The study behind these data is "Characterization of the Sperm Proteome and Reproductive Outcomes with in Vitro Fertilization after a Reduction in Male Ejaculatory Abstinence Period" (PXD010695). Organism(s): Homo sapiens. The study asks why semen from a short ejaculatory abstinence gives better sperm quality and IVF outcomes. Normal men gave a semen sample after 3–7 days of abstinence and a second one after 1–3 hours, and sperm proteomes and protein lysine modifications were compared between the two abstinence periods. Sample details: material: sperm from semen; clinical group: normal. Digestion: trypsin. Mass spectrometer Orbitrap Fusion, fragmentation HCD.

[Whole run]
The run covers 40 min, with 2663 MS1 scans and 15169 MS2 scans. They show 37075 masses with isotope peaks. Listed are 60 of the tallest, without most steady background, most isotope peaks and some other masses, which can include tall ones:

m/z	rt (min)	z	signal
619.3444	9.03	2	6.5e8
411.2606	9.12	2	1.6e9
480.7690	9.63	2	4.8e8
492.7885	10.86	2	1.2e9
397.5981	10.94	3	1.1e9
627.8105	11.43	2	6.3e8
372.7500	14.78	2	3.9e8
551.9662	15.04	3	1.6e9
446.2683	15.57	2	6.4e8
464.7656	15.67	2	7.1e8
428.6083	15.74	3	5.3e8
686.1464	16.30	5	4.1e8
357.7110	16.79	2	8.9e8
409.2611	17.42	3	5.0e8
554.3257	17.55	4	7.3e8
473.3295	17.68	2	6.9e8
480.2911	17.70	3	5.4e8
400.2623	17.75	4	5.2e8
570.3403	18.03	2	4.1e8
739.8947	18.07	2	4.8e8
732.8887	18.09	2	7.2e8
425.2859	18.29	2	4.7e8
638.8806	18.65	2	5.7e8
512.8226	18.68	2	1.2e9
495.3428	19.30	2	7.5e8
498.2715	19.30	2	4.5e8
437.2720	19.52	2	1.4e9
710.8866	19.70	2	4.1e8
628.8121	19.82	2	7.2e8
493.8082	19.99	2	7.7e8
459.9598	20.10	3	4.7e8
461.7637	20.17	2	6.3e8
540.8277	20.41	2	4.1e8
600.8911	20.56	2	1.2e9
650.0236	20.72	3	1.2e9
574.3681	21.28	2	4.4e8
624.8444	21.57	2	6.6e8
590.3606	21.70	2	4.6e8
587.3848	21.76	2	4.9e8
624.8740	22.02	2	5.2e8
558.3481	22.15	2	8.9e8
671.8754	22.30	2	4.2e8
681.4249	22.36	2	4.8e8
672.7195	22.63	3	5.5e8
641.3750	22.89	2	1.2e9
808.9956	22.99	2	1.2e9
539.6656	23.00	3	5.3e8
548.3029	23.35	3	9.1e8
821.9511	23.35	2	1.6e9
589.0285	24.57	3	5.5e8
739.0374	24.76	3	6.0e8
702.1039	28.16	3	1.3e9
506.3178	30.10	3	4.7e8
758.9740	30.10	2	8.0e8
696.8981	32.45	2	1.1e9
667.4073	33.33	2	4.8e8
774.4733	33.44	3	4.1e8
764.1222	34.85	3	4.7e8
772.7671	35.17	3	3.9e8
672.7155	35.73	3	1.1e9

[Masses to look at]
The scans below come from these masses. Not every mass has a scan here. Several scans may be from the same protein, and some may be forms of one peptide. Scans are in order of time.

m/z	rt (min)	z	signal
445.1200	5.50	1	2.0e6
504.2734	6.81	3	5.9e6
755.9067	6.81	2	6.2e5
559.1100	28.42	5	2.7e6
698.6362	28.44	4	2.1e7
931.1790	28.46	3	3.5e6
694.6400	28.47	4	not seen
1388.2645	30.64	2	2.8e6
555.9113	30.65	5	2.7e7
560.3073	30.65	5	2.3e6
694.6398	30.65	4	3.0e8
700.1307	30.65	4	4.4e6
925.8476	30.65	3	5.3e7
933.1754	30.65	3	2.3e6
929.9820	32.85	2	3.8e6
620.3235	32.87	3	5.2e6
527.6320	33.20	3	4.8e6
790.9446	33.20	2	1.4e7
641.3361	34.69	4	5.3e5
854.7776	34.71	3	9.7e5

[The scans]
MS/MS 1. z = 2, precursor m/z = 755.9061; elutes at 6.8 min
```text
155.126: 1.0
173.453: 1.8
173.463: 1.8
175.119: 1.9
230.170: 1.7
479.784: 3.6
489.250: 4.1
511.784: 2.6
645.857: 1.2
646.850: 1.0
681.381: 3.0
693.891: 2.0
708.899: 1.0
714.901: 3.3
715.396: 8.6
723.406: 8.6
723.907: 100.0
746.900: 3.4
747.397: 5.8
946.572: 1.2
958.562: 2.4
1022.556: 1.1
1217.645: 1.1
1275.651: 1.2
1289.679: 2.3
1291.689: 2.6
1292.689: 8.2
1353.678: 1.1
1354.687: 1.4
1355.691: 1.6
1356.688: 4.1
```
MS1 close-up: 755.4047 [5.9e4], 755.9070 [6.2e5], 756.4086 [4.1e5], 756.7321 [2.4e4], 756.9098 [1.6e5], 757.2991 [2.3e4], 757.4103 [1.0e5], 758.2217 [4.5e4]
Sequence: [TMT6plex]-SGDK[TMT6plex]QM[Oxidation]SQR
Conf.: probable
From: A-kinase anchor protein 4 (AKAP4, Q5JQC9)
Ions assigned: p-CH4SO^2 at 723.907; p-NH3^2 at 747.397; b3 at 489.250; y6-CH4SO^2 at 479.784; p-H2O^2 at 746.900; y6^2 at 511.784; y6-CH4SO at 958.562; y1 at 175.119; tag ion at 230.170; y6 at 1022.556

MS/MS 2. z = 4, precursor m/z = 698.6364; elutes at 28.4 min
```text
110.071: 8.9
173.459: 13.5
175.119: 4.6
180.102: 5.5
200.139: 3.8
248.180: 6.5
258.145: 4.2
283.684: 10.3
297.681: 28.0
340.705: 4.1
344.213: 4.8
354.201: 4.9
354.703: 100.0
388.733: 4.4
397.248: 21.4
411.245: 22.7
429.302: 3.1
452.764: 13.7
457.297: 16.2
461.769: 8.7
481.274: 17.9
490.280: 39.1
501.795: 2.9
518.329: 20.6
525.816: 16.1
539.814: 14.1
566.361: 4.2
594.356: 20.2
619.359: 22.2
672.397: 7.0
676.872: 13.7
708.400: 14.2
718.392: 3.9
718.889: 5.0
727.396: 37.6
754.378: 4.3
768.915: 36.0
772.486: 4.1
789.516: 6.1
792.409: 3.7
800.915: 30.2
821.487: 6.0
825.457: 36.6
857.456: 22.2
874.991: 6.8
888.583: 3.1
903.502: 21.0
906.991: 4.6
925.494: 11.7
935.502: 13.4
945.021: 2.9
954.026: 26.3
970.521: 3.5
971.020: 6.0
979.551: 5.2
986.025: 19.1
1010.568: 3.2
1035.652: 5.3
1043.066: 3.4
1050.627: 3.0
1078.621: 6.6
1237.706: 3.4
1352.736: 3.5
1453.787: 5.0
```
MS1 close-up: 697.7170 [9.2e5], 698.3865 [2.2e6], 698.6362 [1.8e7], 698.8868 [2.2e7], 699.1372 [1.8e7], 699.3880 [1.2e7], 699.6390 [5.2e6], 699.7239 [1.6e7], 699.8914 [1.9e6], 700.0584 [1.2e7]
Sequence: [TMT6plex]-NLHNITGVLM[Oxidation]TDSDFVSAVK[TMT6plex]R
Conf.: confident
From: A-kinase anchor protein 4 (AKAP4, Q5JQC9)
Ions assigned: b4^2 at 354.703; b7^2 at 490.280; y11^2 at 727.396; y13-CH4SO^2 at 825.457; y12-CH4SO^2 at 768.915; y12^2 at 800.915; b3^2 at 297.681; y16-CH4SO^2 at 954.026; b5^2 at 411.245; y9^2 at 619.359; y13^2 at 857.456; y15-CH4SO^2 at 903.502; y7^2 at 518.329; b3 at 594.356; y16^2 at 986.025; b7-H2O^2 at 481.274; b2 at 457.297; b4 at 708.400; b8^2 at 539.814; b6-H2O^2 at 452.764; y10^2 at 676.872; y15^2 at 935.502; imm H at 110.071; b6^2 at 461.769; y14-CH4SO^2 at 874.991; b8 at 1078.621; y5 at 789.516; b5 at 821.487; y7 at 1035.652; b7 at 979.551; y11 at 1453.787; y11-NH3^2 at 718.889; b1 at 344.213; y1 at 175.119; y14^2 at 906.991; int. TGV at 258.145; a3 at 566.361; y5-NH3 at 772.486; y11-H2O^2 at 718.392; y10 at 1352.736; y9 at 1237.706; y6 at 888.583; a2 at 429.302; a8 at 1050.627

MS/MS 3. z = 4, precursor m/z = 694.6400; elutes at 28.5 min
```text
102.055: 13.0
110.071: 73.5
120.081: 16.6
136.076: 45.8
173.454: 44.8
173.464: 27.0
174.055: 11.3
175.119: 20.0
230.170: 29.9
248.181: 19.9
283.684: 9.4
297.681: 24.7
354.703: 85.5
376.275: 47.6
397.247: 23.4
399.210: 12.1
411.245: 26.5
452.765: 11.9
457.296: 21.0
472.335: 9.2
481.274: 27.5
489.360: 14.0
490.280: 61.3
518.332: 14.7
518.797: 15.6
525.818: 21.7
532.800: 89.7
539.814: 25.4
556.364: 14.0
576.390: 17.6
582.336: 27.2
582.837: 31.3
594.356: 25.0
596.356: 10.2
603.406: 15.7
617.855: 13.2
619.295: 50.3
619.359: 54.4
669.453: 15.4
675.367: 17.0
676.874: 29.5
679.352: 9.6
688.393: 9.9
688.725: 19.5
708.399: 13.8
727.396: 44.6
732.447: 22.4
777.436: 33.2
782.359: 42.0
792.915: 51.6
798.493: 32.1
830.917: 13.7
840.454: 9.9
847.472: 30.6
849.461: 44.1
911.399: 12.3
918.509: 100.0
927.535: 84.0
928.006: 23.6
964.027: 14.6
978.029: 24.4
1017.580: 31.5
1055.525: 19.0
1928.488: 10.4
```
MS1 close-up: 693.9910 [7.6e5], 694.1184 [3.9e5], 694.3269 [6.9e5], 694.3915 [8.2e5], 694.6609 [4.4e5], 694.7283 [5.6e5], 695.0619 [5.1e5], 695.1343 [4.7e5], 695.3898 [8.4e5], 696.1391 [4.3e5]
Compared with scan 2, this peptide measures about 15.99 Da lighter. Recurring here: that scan's b5^2, b7^2, b8^2, y1, y7^2, y9^2, y10^2 and y11^2. Shifted by that mass, divided by the ion's charge: scan 2's y12^2 to 792.915, y13^2 to 849.461, y16^2 to 978.029.
Sequence: [TMT6plex]-NLHNITGVLMTDSDFVSAVK[TMT6plex]R
Conf.: confident
From: A-kinase anchor protein 4 (AKAP4, Q5JQC9)
Ions assigned: b4^2 at 354.703; imm H at 110.071; b7^2 at 490.280; y9^2 at 619.359; y12^2 at 792.915; y11^2 at 727.396; y13^2 at 849.461; tag ion at 230.170; y10^2 at 676.874; b7-H2O^2 at 481.274; b5^2 at 411.245; b8^2 at 539.814; b3 at 594.356; b3^2 at 297.681; y16^2 at 978.029; b2 at 457.296; y1 at 175.119; imm F at 120.081; y7^2 at 518.332; b4 at 708.399; b6-H2O^2 at 452.765; b9^2 at 596.356; y13-H2O^2 at 840.454
Probably co-isolated: [TMT6plex]-ALAALEEHVADENLK[TMT6plex] (3+), giving y1 at 376.275; y2 at 489.360; b4 at 556.364; y3 at 603.406; b5 at 669.453; y4 at 732.447; b6 at 798.493; y5 at 847.472; y6 at 918.509; b7 at 927.535; y7 at 1017.580

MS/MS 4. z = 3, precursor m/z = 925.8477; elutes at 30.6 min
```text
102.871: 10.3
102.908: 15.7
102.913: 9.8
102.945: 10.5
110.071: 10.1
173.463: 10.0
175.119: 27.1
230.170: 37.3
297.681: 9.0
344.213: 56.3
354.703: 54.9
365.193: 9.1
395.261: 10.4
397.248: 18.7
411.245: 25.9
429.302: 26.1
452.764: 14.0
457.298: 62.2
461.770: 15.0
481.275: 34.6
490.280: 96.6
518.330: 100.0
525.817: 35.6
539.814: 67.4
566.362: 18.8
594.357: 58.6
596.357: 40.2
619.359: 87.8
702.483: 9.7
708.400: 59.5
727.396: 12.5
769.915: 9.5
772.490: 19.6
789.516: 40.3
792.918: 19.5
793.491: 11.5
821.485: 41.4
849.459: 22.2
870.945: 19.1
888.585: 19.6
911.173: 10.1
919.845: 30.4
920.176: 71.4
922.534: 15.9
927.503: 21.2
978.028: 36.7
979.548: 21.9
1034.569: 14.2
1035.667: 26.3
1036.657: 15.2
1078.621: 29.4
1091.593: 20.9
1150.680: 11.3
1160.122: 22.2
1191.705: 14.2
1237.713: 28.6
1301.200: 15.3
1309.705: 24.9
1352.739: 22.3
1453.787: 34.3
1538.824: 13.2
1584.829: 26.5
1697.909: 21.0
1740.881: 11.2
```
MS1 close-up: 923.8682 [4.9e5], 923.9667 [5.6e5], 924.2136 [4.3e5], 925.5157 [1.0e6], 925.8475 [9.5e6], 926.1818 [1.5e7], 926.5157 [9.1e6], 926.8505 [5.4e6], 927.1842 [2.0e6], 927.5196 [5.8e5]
The same neutral mass as scan 3, at another charge, but 2 min later. Recurring here: that scan's b9^2, y1, y7^2, y9^2, y11^2, y12^2, y13^2 and y16^2.
Sequence: [TMT6plex]-NLHNITGVLMTDSDFVSAVK[TMT6plex]R
Conf.: confident
From: A-kinase anchor protein 4 (AKAP4, Q5JQC9)
Ions assigned: y7^2 at 518.330; b7^2 at 490.280; y9^2 at 619.359; p-NH3^3 at 920.176; b8^2 at 539.814; b2 at 457.298; b4 at 708.400; b3 at 594.357; b1 at 344.213; b4^2 at 354.703; b5 at 821.485; y5 at 789.516; b9^2 at 596.357; tag ion at 230.170; y16^2 at 978.028; b7-H2O^2 at 481.275; y11 at 1453.787; p-H2O^3 at 919.845; b8 at 1078.621; y9 at 1237.713; y1 at 175.119; y12 at 1584.829; a2 at 429.302; b5^2 at 411.245; y10 at 1352.739; y13^2 at 849.459; y19^2 at 1160.122; b7 at 979.548; y15^2 at 927.503; y13 at 1697.909; y18^2 at 1091.593; y5-NH3 at 772.490; y6 at 888.585; y12^2 at 792.918; b14^2 at 870.945; a3 at 566.362; b6 at 922.534; b20^2 at 1301.200; b6^2 at 461.770; b9 at 1191.705; y17^2 at 1034.569; b6-H2O^2 at 452.764; b12 at 1538.824; y11^2 at 727.396; a5 at 793.491; y8 at 1150.680; b14 at 1740.881; y5^2 at 395.261; imm H at 110.071; y4 at 702.483; b12^2 at 769.915; int. LHN at 365.193; b3^2 at 297.681

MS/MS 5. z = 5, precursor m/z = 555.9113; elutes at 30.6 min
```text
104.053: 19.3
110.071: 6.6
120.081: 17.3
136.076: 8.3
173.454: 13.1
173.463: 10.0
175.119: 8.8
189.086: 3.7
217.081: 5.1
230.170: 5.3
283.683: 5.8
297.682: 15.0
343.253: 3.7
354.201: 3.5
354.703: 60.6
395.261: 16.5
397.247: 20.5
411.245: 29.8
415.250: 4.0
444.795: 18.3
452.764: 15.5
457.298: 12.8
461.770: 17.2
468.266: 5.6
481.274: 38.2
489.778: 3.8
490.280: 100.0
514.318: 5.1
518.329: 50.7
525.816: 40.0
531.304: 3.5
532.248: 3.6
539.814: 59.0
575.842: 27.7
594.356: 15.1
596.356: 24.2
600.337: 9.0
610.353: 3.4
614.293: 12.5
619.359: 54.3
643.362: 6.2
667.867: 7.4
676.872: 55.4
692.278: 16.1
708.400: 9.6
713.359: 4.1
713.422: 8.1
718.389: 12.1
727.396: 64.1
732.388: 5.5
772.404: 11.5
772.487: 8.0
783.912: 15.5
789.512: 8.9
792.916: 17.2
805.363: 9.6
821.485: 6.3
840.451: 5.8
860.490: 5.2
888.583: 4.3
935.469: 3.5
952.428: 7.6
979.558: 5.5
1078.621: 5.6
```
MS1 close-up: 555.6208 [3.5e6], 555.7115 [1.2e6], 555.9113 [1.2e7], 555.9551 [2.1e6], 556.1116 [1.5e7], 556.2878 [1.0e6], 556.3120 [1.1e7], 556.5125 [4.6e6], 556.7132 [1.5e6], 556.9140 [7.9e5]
The same neutral mass as scan 4, in a different charge state and at about the same time. Recurring here: scan 4's y1, y5, y5^2, y6, y7^2, y9^2, y11^2 and y12^2.
Sequence: [TMT6plex]-NLHNITGVLMTDSDFVSAVK[TMT6plex]R
Conf.: confident
From: A-kinase anchor protein 4 (AKAP4, Q5JQC9)
Ions assigned: b7^2 at 490.280; y11^2 at 727.396; b4^2 at 354.703; b8^2 at 539.814; y10^2 at 676.872; y9^2 at 619.359; y7^2 at 518.329; b7-H2O^2 at 481.274; b5^2 at 411.245; y8^2 at 575.842; b9^2 at 596.356; imm M at 104.053; y6^2 at 444.795; imm F at 120.081; b6^2 at 461.770; y12^2 at 792.916; y5^2 at 395.261; y12-H2O^2 at 783.912; b6-H2O^2 at 452.764; b3 at 594.356; b3^2 at 297.682; b2 at 457.298; y11-H2O^2 at 718.389; b4 at 708.400; y5 at 789.512; y1 at 175.119; y5-NH3 at 772.487; y10-H2O^2 at 667.867; imm H at 110.071; b5 at 821.485; y13-H2O^2 at 840.451; b8 at 1078.621; b7 at 979.558; tag ion at 230.170; int. TD at 217.081; y6 at 888.583; int. TD-CO at 189.086; b15-H2O^2 at 935.469; b8-NH3^2 at 531.304; y9-H2O^2 at 610.353
Probably co-isolated: [TMT6plex]-LPC[Carbamidomethyl]IFIC[Carbamidomethyl]ENNR (3+), giving y4 at 532.248; b3 at 600.337; y5 at 692.278; b4 at 713.422; y6 at 805.363; b5 at 860.490; y7 at 952.428

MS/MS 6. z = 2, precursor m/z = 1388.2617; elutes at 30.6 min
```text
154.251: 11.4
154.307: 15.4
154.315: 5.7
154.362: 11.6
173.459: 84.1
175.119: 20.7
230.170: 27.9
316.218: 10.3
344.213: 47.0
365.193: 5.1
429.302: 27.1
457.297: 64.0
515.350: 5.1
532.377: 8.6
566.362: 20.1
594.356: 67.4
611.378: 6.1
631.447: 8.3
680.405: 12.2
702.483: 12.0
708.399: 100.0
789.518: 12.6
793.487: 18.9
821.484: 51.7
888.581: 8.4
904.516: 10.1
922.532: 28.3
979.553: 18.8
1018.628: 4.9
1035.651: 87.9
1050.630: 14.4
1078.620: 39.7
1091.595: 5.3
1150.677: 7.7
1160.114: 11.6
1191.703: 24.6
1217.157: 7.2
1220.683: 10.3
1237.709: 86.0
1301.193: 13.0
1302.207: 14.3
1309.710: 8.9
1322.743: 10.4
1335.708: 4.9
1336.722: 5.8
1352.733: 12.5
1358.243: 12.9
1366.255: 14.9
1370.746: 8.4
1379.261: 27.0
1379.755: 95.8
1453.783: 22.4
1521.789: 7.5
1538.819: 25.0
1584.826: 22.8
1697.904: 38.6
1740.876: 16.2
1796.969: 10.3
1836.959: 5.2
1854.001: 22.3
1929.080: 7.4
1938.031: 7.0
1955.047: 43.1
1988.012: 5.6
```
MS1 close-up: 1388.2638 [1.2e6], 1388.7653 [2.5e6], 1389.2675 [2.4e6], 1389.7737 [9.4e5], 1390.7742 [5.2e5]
The same neutral mass as scan 5, in a different charge state and at about the same time. Shared peaks include that scan's b3, b4, b5, b7, b8, y1, y5 and y6.
Sequence: [TMT6plex]-NLHNITGVLMTDSDFVSAVK[TMT6plex]R
Conf.: confident
From: A-kinase anchor protein 4 (AKAP4, Q5JQC9)
Ions assigned: b4 at 708.399; p-NH3^2 at 1379.755; y7 at 1035.651; y9 at 1237.709; b3 at 594.356; b2 at 457.297; b5 at 821.484; b1 at 344.213; y16 at 1955.047; b8 at 1078.620; y13 at 1697.904; b6 at 922.532; tag ion at 230.170; a2 at 429.302; p-H2O^2 at 1379.261; b12 at 1538.819; b9 at 1191.703; y12 at 1584.826; y11 at 1453.783; y15 at 1854.001; y1 at 175.119; a3 at 566.362; a5 at 793.487; b7 at 979.553; b14 at 1740.876; a8 at 1050.630; y5 at 789.518; y10 at 1352.733; a4 at 680.405; y4 at 702.483; y19^2 at 1160.114; b10 at 1322.743; a1 at 316.218; y9-NH3 at 1220.683; y14 at 1796.969; b6-H2O at 904.516; y2 at 532.377; y6 at 888.581; y3 at 631.447; y8 at 1150.677; b12-NH3 at 1521.789; y16-NH3 at 1938.031; y10-NH3 13C at 1336.722; y18^2 at 1091.595; y15-NH3 at 1836.959; y2-NH3 at 515.350; int. LHN at 365.193; y7-NH3 at 1018.628; y10-NH3 at 1335.708

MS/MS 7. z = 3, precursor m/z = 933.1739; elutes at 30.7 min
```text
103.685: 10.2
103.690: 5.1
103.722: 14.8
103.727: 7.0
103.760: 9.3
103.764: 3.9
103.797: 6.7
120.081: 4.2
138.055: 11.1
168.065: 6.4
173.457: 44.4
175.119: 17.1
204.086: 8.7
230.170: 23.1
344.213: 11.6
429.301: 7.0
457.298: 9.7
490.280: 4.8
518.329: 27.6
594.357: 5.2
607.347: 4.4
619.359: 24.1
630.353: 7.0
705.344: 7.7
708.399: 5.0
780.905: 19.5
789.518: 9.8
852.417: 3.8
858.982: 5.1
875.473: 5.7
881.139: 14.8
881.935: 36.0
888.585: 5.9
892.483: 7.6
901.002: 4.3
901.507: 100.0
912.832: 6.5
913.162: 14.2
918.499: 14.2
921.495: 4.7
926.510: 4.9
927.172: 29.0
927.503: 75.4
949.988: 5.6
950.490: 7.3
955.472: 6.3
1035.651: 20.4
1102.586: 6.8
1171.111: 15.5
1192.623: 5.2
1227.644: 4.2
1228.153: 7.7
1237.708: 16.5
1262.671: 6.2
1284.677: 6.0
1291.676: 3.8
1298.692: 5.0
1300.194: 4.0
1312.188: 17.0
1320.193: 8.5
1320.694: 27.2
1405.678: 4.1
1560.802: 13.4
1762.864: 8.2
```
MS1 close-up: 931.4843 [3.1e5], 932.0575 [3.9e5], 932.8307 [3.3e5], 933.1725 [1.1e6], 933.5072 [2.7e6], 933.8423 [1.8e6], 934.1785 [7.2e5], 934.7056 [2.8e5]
Against scan 3, this peptide measures about 21.97 Da heavier. Recurring here: scan 3's b2, b3, b4, b7^2, y1, y7^2 and y9^2.
Sequence: [TMT6plex]-NLHNITGVLMTDSDFVSAVK[TMT6plex]R with a sodium ion in place of a proton (+21.982 Da) (unlocalised)
Conf.: probable
From: A-kinase anchor protein 4 (AKAP4, Q5JQC9)
Ions assigned: p-NH3^3 at 927.503; b14^2 at 881.935; p-H2O^3 at 927.172; y7^2 at 518.329; y9^2 at 619.359; tag ion at 230.170; y7 at 1035.651; b12^2 at 780.905; y1 at 175.119; y9 at 1237.708; y19^2 at 1171.111; b12 at 1560.802; b1 at 344.213; y5 at 789.518; b2 at 457.298; b14 at 1762.864; y20^2 13C at 1228.153; a2 at 429.301; y18^2 at 1102.586; b15^2 at 955.472; y6 at 888.585; b3 at 594.357; b4 at 708.399; b7^2 at 490.280; imm F at 120.081; y20^2 at 1227.644

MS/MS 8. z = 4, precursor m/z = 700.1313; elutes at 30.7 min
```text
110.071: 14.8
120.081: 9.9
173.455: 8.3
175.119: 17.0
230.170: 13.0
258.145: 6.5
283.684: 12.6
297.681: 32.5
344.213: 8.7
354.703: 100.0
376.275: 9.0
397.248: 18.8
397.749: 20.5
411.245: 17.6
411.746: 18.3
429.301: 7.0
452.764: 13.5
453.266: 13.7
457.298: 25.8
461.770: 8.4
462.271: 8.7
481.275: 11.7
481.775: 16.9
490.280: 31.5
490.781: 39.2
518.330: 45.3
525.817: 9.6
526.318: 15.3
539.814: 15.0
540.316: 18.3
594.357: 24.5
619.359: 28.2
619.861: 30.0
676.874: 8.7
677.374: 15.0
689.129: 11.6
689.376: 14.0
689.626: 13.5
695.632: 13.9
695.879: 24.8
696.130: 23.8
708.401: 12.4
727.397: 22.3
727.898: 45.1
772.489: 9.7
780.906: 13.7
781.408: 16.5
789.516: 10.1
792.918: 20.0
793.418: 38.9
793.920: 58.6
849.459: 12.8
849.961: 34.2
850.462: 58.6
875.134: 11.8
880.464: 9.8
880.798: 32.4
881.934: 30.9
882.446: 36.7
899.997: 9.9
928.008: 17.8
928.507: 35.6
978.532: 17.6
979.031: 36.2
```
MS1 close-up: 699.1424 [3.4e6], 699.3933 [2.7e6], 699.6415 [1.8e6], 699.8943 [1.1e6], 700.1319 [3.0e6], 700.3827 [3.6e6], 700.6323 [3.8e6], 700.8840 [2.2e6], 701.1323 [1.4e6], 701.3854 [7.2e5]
The same neutral mass and time as scan 7, whose b3, b4, b7^2, b12^2, b14^2, y5, y7^2 and y9^2 recur. So it is probably the same peptide, although on its own this scan gives no match.
Sequence: no confident match

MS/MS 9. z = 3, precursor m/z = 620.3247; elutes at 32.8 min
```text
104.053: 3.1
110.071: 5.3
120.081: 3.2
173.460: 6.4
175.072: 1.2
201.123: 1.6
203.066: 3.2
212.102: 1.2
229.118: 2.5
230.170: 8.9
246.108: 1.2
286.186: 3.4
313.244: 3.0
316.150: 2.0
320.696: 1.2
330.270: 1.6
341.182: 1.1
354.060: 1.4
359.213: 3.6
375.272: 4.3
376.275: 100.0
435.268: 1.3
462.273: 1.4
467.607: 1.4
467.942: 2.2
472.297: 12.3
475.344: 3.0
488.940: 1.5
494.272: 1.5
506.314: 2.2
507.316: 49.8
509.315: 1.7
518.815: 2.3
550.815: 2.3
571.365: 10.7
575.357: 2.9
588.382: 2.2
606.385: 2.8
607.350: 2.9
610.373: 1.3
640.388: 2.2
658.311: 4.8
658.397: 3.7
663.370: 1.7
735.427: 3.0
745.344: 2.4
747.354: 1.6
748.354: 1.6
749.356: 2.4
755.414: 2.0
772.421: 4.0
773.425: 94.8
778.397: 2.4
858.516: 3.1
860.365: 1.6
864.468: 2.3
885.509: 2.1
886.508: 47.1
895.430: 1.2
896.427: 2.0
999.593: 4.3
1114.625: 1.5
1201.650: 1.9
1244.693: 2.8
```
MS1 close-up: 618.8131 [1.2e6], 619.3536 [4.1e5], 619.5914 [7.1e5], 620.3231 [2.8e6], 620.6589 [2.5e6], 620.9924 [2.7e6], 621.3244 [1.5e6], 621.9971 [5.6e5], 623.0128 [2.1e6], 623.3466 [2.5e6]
Sequence: [TMT6plex]-EIVSDLIDSC[Trioxidation]MK[TMT6plex]
Conf.: probable
From: A-kinase anchor protein 4 (AKAP4, Q5JQC9)
Ions assigned: y1 at 376.275; b5 at 773.425; y2 at 507.316; b6 at 886.508; b2 at 472.297; b3 at 571.365; tag ion at 230.170; y3 at 658.311; b7 at 999.593; b4 at 658.397; b1 at 359.213; int. SD at 203.066; a6 at 858.516; imm M at 104.053; int. DL at 229.118; y4 at 745.344; b4-H2O at 640.388; b5-H2O at 755.414; int. SDL at 316.150; b9 at 1201.650; y5 at 860.365; int. DL-CO at 201.123; b8 at 1114.625; int. DSC[Trioxidation] at 354.060; int. SD-CO at 175.072

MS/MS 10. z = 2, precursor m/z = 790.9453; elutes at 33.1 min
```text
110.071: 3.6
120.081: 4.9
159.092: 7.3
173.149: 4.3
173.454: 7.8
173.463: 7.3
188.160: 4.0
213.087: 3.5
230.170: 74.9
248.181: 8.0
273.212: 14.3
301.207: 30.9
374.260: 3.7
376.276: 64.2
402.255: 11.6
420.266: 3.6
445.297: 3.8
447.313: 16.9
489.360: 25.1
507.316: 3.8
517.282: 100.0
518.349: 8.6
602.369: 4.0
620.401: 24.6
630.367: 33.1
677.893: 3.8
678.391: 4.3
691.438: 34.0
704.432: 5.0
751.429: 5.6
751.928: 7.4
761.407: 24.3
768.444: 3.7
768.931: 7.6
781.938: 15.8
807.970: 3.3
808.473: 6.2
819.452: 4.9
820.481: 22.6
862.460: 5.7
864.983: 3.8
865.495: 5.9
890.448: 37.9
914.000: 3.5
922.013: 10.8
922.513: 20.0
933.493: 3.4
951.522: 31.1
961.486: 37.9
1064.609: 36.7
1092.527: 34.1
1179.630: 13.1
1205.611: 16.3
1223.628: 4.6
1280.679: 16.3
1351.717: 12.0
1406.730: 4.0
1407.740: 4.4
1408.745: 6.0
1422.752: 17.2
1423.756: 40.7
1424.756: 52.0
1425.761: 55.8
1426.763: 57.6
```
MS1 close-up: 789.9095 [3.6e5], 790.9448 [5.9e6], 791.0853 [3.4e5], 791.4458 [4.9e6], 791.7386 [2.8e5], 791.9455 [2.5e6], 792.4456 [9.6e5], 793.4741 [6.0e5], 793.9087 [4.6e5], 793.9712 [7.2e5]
Sequence: [TMT6plex]-ATDIMEAMLK[TMT6plex]
Conf.: confident
From: A-kinase anchor protein 4 (AKAP4, Q5JQC9)
Ions assigned: b3 at 517.282; tag ion at 230.170; y1 at 376.276; b7 at 961.486; b6 at 890.448; y7 at 1064.609; b8 at 1092.527; y4 at 691.438; b4 at 630.367; y6 at 951.522; b1 at 301.207; y2 at 489.360; y3 at 620.401; b5 at 761.407; y5 at 820.481; b9 at 1205.611; y9 at 1280.679; p-H2O^2 at 781.938; a1 at 273.212; y8 at 1179.630; b2 at 402.255; a6 at 862.460; a4 at 602.369; a2 at 374.260; a7 at 933.493

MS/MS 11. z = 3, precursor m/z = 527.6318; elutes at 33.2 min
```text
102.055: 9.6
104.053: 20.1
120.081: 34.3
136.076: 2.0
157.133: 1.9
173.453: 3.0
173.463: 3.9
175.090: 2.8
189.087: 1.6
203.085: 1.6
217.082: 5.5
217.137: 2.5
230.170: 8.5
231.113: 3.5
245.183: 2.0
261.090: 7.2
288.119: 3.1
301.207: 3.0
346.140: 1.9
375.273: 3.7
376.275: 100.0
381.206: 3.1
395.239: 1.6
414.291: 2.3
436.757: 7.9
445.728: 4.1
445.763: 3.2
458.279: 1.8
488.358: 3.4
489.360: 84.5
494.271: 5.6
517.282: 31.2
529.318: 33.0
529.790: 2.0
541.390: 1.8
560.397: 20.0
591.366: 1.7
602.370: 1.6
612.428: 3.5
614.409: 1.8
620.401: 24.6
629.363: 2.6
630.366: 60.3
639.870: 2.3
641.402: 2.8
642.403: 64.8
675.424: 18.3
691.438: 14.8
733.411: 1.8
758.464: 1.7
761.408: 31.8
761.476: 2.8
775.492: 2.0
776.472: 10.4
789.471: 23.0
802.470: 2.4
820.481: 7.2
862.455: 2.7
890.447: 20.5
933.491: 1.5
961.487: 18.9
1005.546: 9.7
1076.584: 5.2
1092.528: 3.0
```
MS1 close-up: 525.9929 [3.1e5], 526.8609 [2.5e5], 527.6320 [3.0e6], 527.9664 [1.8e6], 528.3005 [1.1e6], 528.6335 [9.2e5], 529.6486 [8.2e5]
The same neutral mass as scan 10, in a different charge state and at about the same time. Recurring here: scan 10's b6, b7, b8, y1, y2, y3, y4 and y5.
Sequence: [TMT6plex]-ATDIMEAMLK[TMT6plex]
Conf.: confident
From: A-kinase anchor protein 4 (AKAP4, Q5JQC9)
Ions assigned: y1 at 376.275; y2 at 489.360; b4 at 630.366; b5 at 761.408; b3 at 517.282; y3 at 620.401; b6 at 890.447; imm M at 104.053; b7 at 961.487; y4 at 691.438; imm E at 102.055; tag ion at 230.170; int. ME at 261.090; y5 at 820.481; int. TD at 217.082; b1 at 301.207; b8 at 1092.528; int. AM-CO at 175.090; a6 at 862.455; y5-H2O at 802.470; y2^2 at 245.183; a5 at 733.411; a4 at 602.370; int. AM at 203.085; int. TD-CO at 189.087; a7 at 933.491

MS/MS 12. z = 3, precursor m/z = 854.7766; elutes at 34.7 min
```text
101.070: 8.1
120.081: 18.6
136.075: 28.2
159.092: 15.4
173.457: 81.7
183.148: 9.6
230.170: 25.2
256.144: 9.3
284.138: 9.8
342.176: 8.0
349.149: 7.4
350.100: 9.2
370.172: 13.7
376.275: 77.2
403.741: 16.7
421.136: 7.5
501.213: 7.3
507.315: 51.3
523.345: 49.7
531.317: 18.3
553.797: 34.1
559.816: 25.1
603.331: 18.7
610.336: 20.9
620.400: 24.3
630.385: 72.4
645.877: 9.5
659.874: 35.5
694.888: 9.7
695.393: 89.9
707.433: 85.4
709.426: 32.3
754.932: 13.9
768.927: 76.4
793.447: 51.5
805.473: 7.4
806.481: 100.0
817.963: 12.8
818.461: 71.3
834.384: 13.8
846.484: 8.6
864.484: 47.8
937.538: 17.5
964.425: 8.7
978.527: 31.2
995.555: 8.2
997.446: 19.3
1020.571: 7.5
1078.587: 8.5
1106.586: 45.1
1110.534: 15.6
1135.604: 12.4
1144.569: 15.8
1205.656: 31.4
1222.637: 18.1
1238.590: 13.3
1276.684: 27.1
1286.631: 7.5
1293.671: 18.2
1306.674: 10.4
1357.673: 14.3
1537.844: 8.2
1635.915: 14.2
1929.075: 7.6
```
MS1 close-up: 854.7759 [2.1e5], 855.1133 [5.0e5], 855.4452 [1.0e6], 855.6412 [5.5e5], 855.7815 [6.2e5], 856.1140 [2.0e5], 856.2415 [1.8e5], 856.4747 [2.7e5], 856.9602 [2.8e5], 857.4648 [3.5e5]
Sequence: [TMT6plex]-GLMVYANQVASDM[Oxidation]MVSLMK[TMT6plex]
Conf.: probable
Next best: [TMT6plex]-GLMVYANQVASDMM[Oxidation]VSLMK[TMT6plex] (unlikely)
Localization is not certain.
From: A-kinase anchor protein 4 (AKAP4, Q5JQC9)
Ions assigned, assuming the first: y4 at 707.433; y1 at 376.275; b4 at 630.385; b5 at 793.447; y2 at 507.315; b6 at 864.484; b8 at 1106.586; b9 at 1205.656; b7 at 978.527; imm Y at 136.075; b10 at 1276.684; tag ion at 230.170; y3 at 620.400; b3 at 531.317; y10-CH4SO at 1293.671; y9-CH4SO at 1222.637; y6 at 937.538; y10 at 1357.673; y8-CH4SO at 1135.604; int. SDM[Oxidation] at 350.100; a8 at 1078.587; imm Q at 101.070; int. NQV at 342.176; y7-CH4SO at 1020.571; y9 at 1286.631; int. ASDM[Oxidation] at 421.136; int. YAN at 349.149

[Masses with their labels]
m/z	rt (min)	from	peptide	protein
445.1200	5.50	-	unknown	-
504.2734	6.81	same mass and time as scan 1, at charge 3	[TMT6plex]-SGDK[TMT6plex]QM[Oxidation]SQR	AKAP4
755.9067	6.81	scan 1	[TMT6plex]-SGDK[TMT6plex]QM[Oxidation]SQR	AKAP4
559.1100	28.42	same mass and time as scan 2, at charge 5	[TMT6plex]-NLHNITGVLM[Oxidation]TDSDFVSAVK[TMT6plex]R	AKAP4
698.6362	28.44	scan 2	[TMT6plex]-NLHNITGVLM[Oxidation]TDSDFVSAVK[TMT6plex]R	AKAP4
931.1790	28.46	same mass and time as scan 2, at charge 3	[TMT6plex]-NLHNITGVLM[Oxidation]TDSDFVSAVK[TMT6plex]R	AKAP4
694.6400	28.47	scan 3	[TMT6plex]-NLHNITGVLMTDSDFVSAVK[TMT6plex]R	AKAP4
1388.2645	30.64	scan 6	[TMT6plex]-NLHNITGVLMTDSDFVSAVK[TMT6plex]R	AKAP4
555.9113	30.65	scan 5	[TMT6plex]-NLHNITGVLMTDSDFVSAVK[TMT6plex]R	AKAP4
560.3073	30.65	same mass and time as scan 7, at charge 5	[TMT6plex]-NLHNITGVLMTDSDFVSAVK[TMT6plex]R and a sodium ion in place of a proton (+21.982 Da), position not fixed by the fragments	AKAP4
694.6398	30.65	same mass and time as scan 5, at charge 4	[TMT6plex]-NLHNITGVLMTDSDFVSAVK[TMT6plex]R	AKAP4
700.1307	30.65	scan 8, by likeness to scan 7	[TMT6plex]-NLHNITGVLMTDSDFVSAVK[TMT6plex]R with a sodium ion in place of a proton (+21.982 Da); the site is not settled	AKAP4
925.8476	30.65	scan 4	[TMT6plex]-NLHNITGVLMTDSDFVSAVK[TMT6plex]R	AKAP4
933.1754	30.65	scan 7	[TMT6plex]-NLHNITGVLMTDSDFVSAVK[TMT6plex]R, carrying a sodium ion in place of a proton (+21.982 Da) at an undetermined site	AKAP4
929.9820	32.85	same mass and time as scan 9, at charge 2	[TMT6plex]-EIVSDLIDSC[Trioxidation]MK[TMT6plex]	AKAP4
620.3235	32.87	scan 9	[TMT6plex]-EIVSDLIDSC[Trioxidation]MK[TMT6plex]	AKAP4
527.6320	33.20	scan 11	[TMT6plex]-ATDIMEAMLK[TMT6plex]	AKAP4
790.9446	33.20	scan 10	[TMT6plex]-ATDIMEAMLK[TMT6plex]	AKAP4
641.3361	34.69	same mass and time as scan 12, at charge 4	[TMT6plex]-GLMVYANQVASDM[Oxidation]MVSLMK[TMT6plex] (site uncertain)	AKAP4
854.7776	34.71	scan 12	[TMT6plex]-GLMVYANQVASDM[Oxidation]MVSLMK[TMT6plex] (site uncertain)	AKAP4

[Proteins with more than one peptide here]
- Scans 1, 2, 3, 4, 5, 6, 7, 9, 10, 11 and 12: 5 peptides of A-kinase anchor protein 4 (AKAP4, Q5JQC9). These scans cover residues 312-320, 332-350, 377-409 and 419-428 of its 854 residues.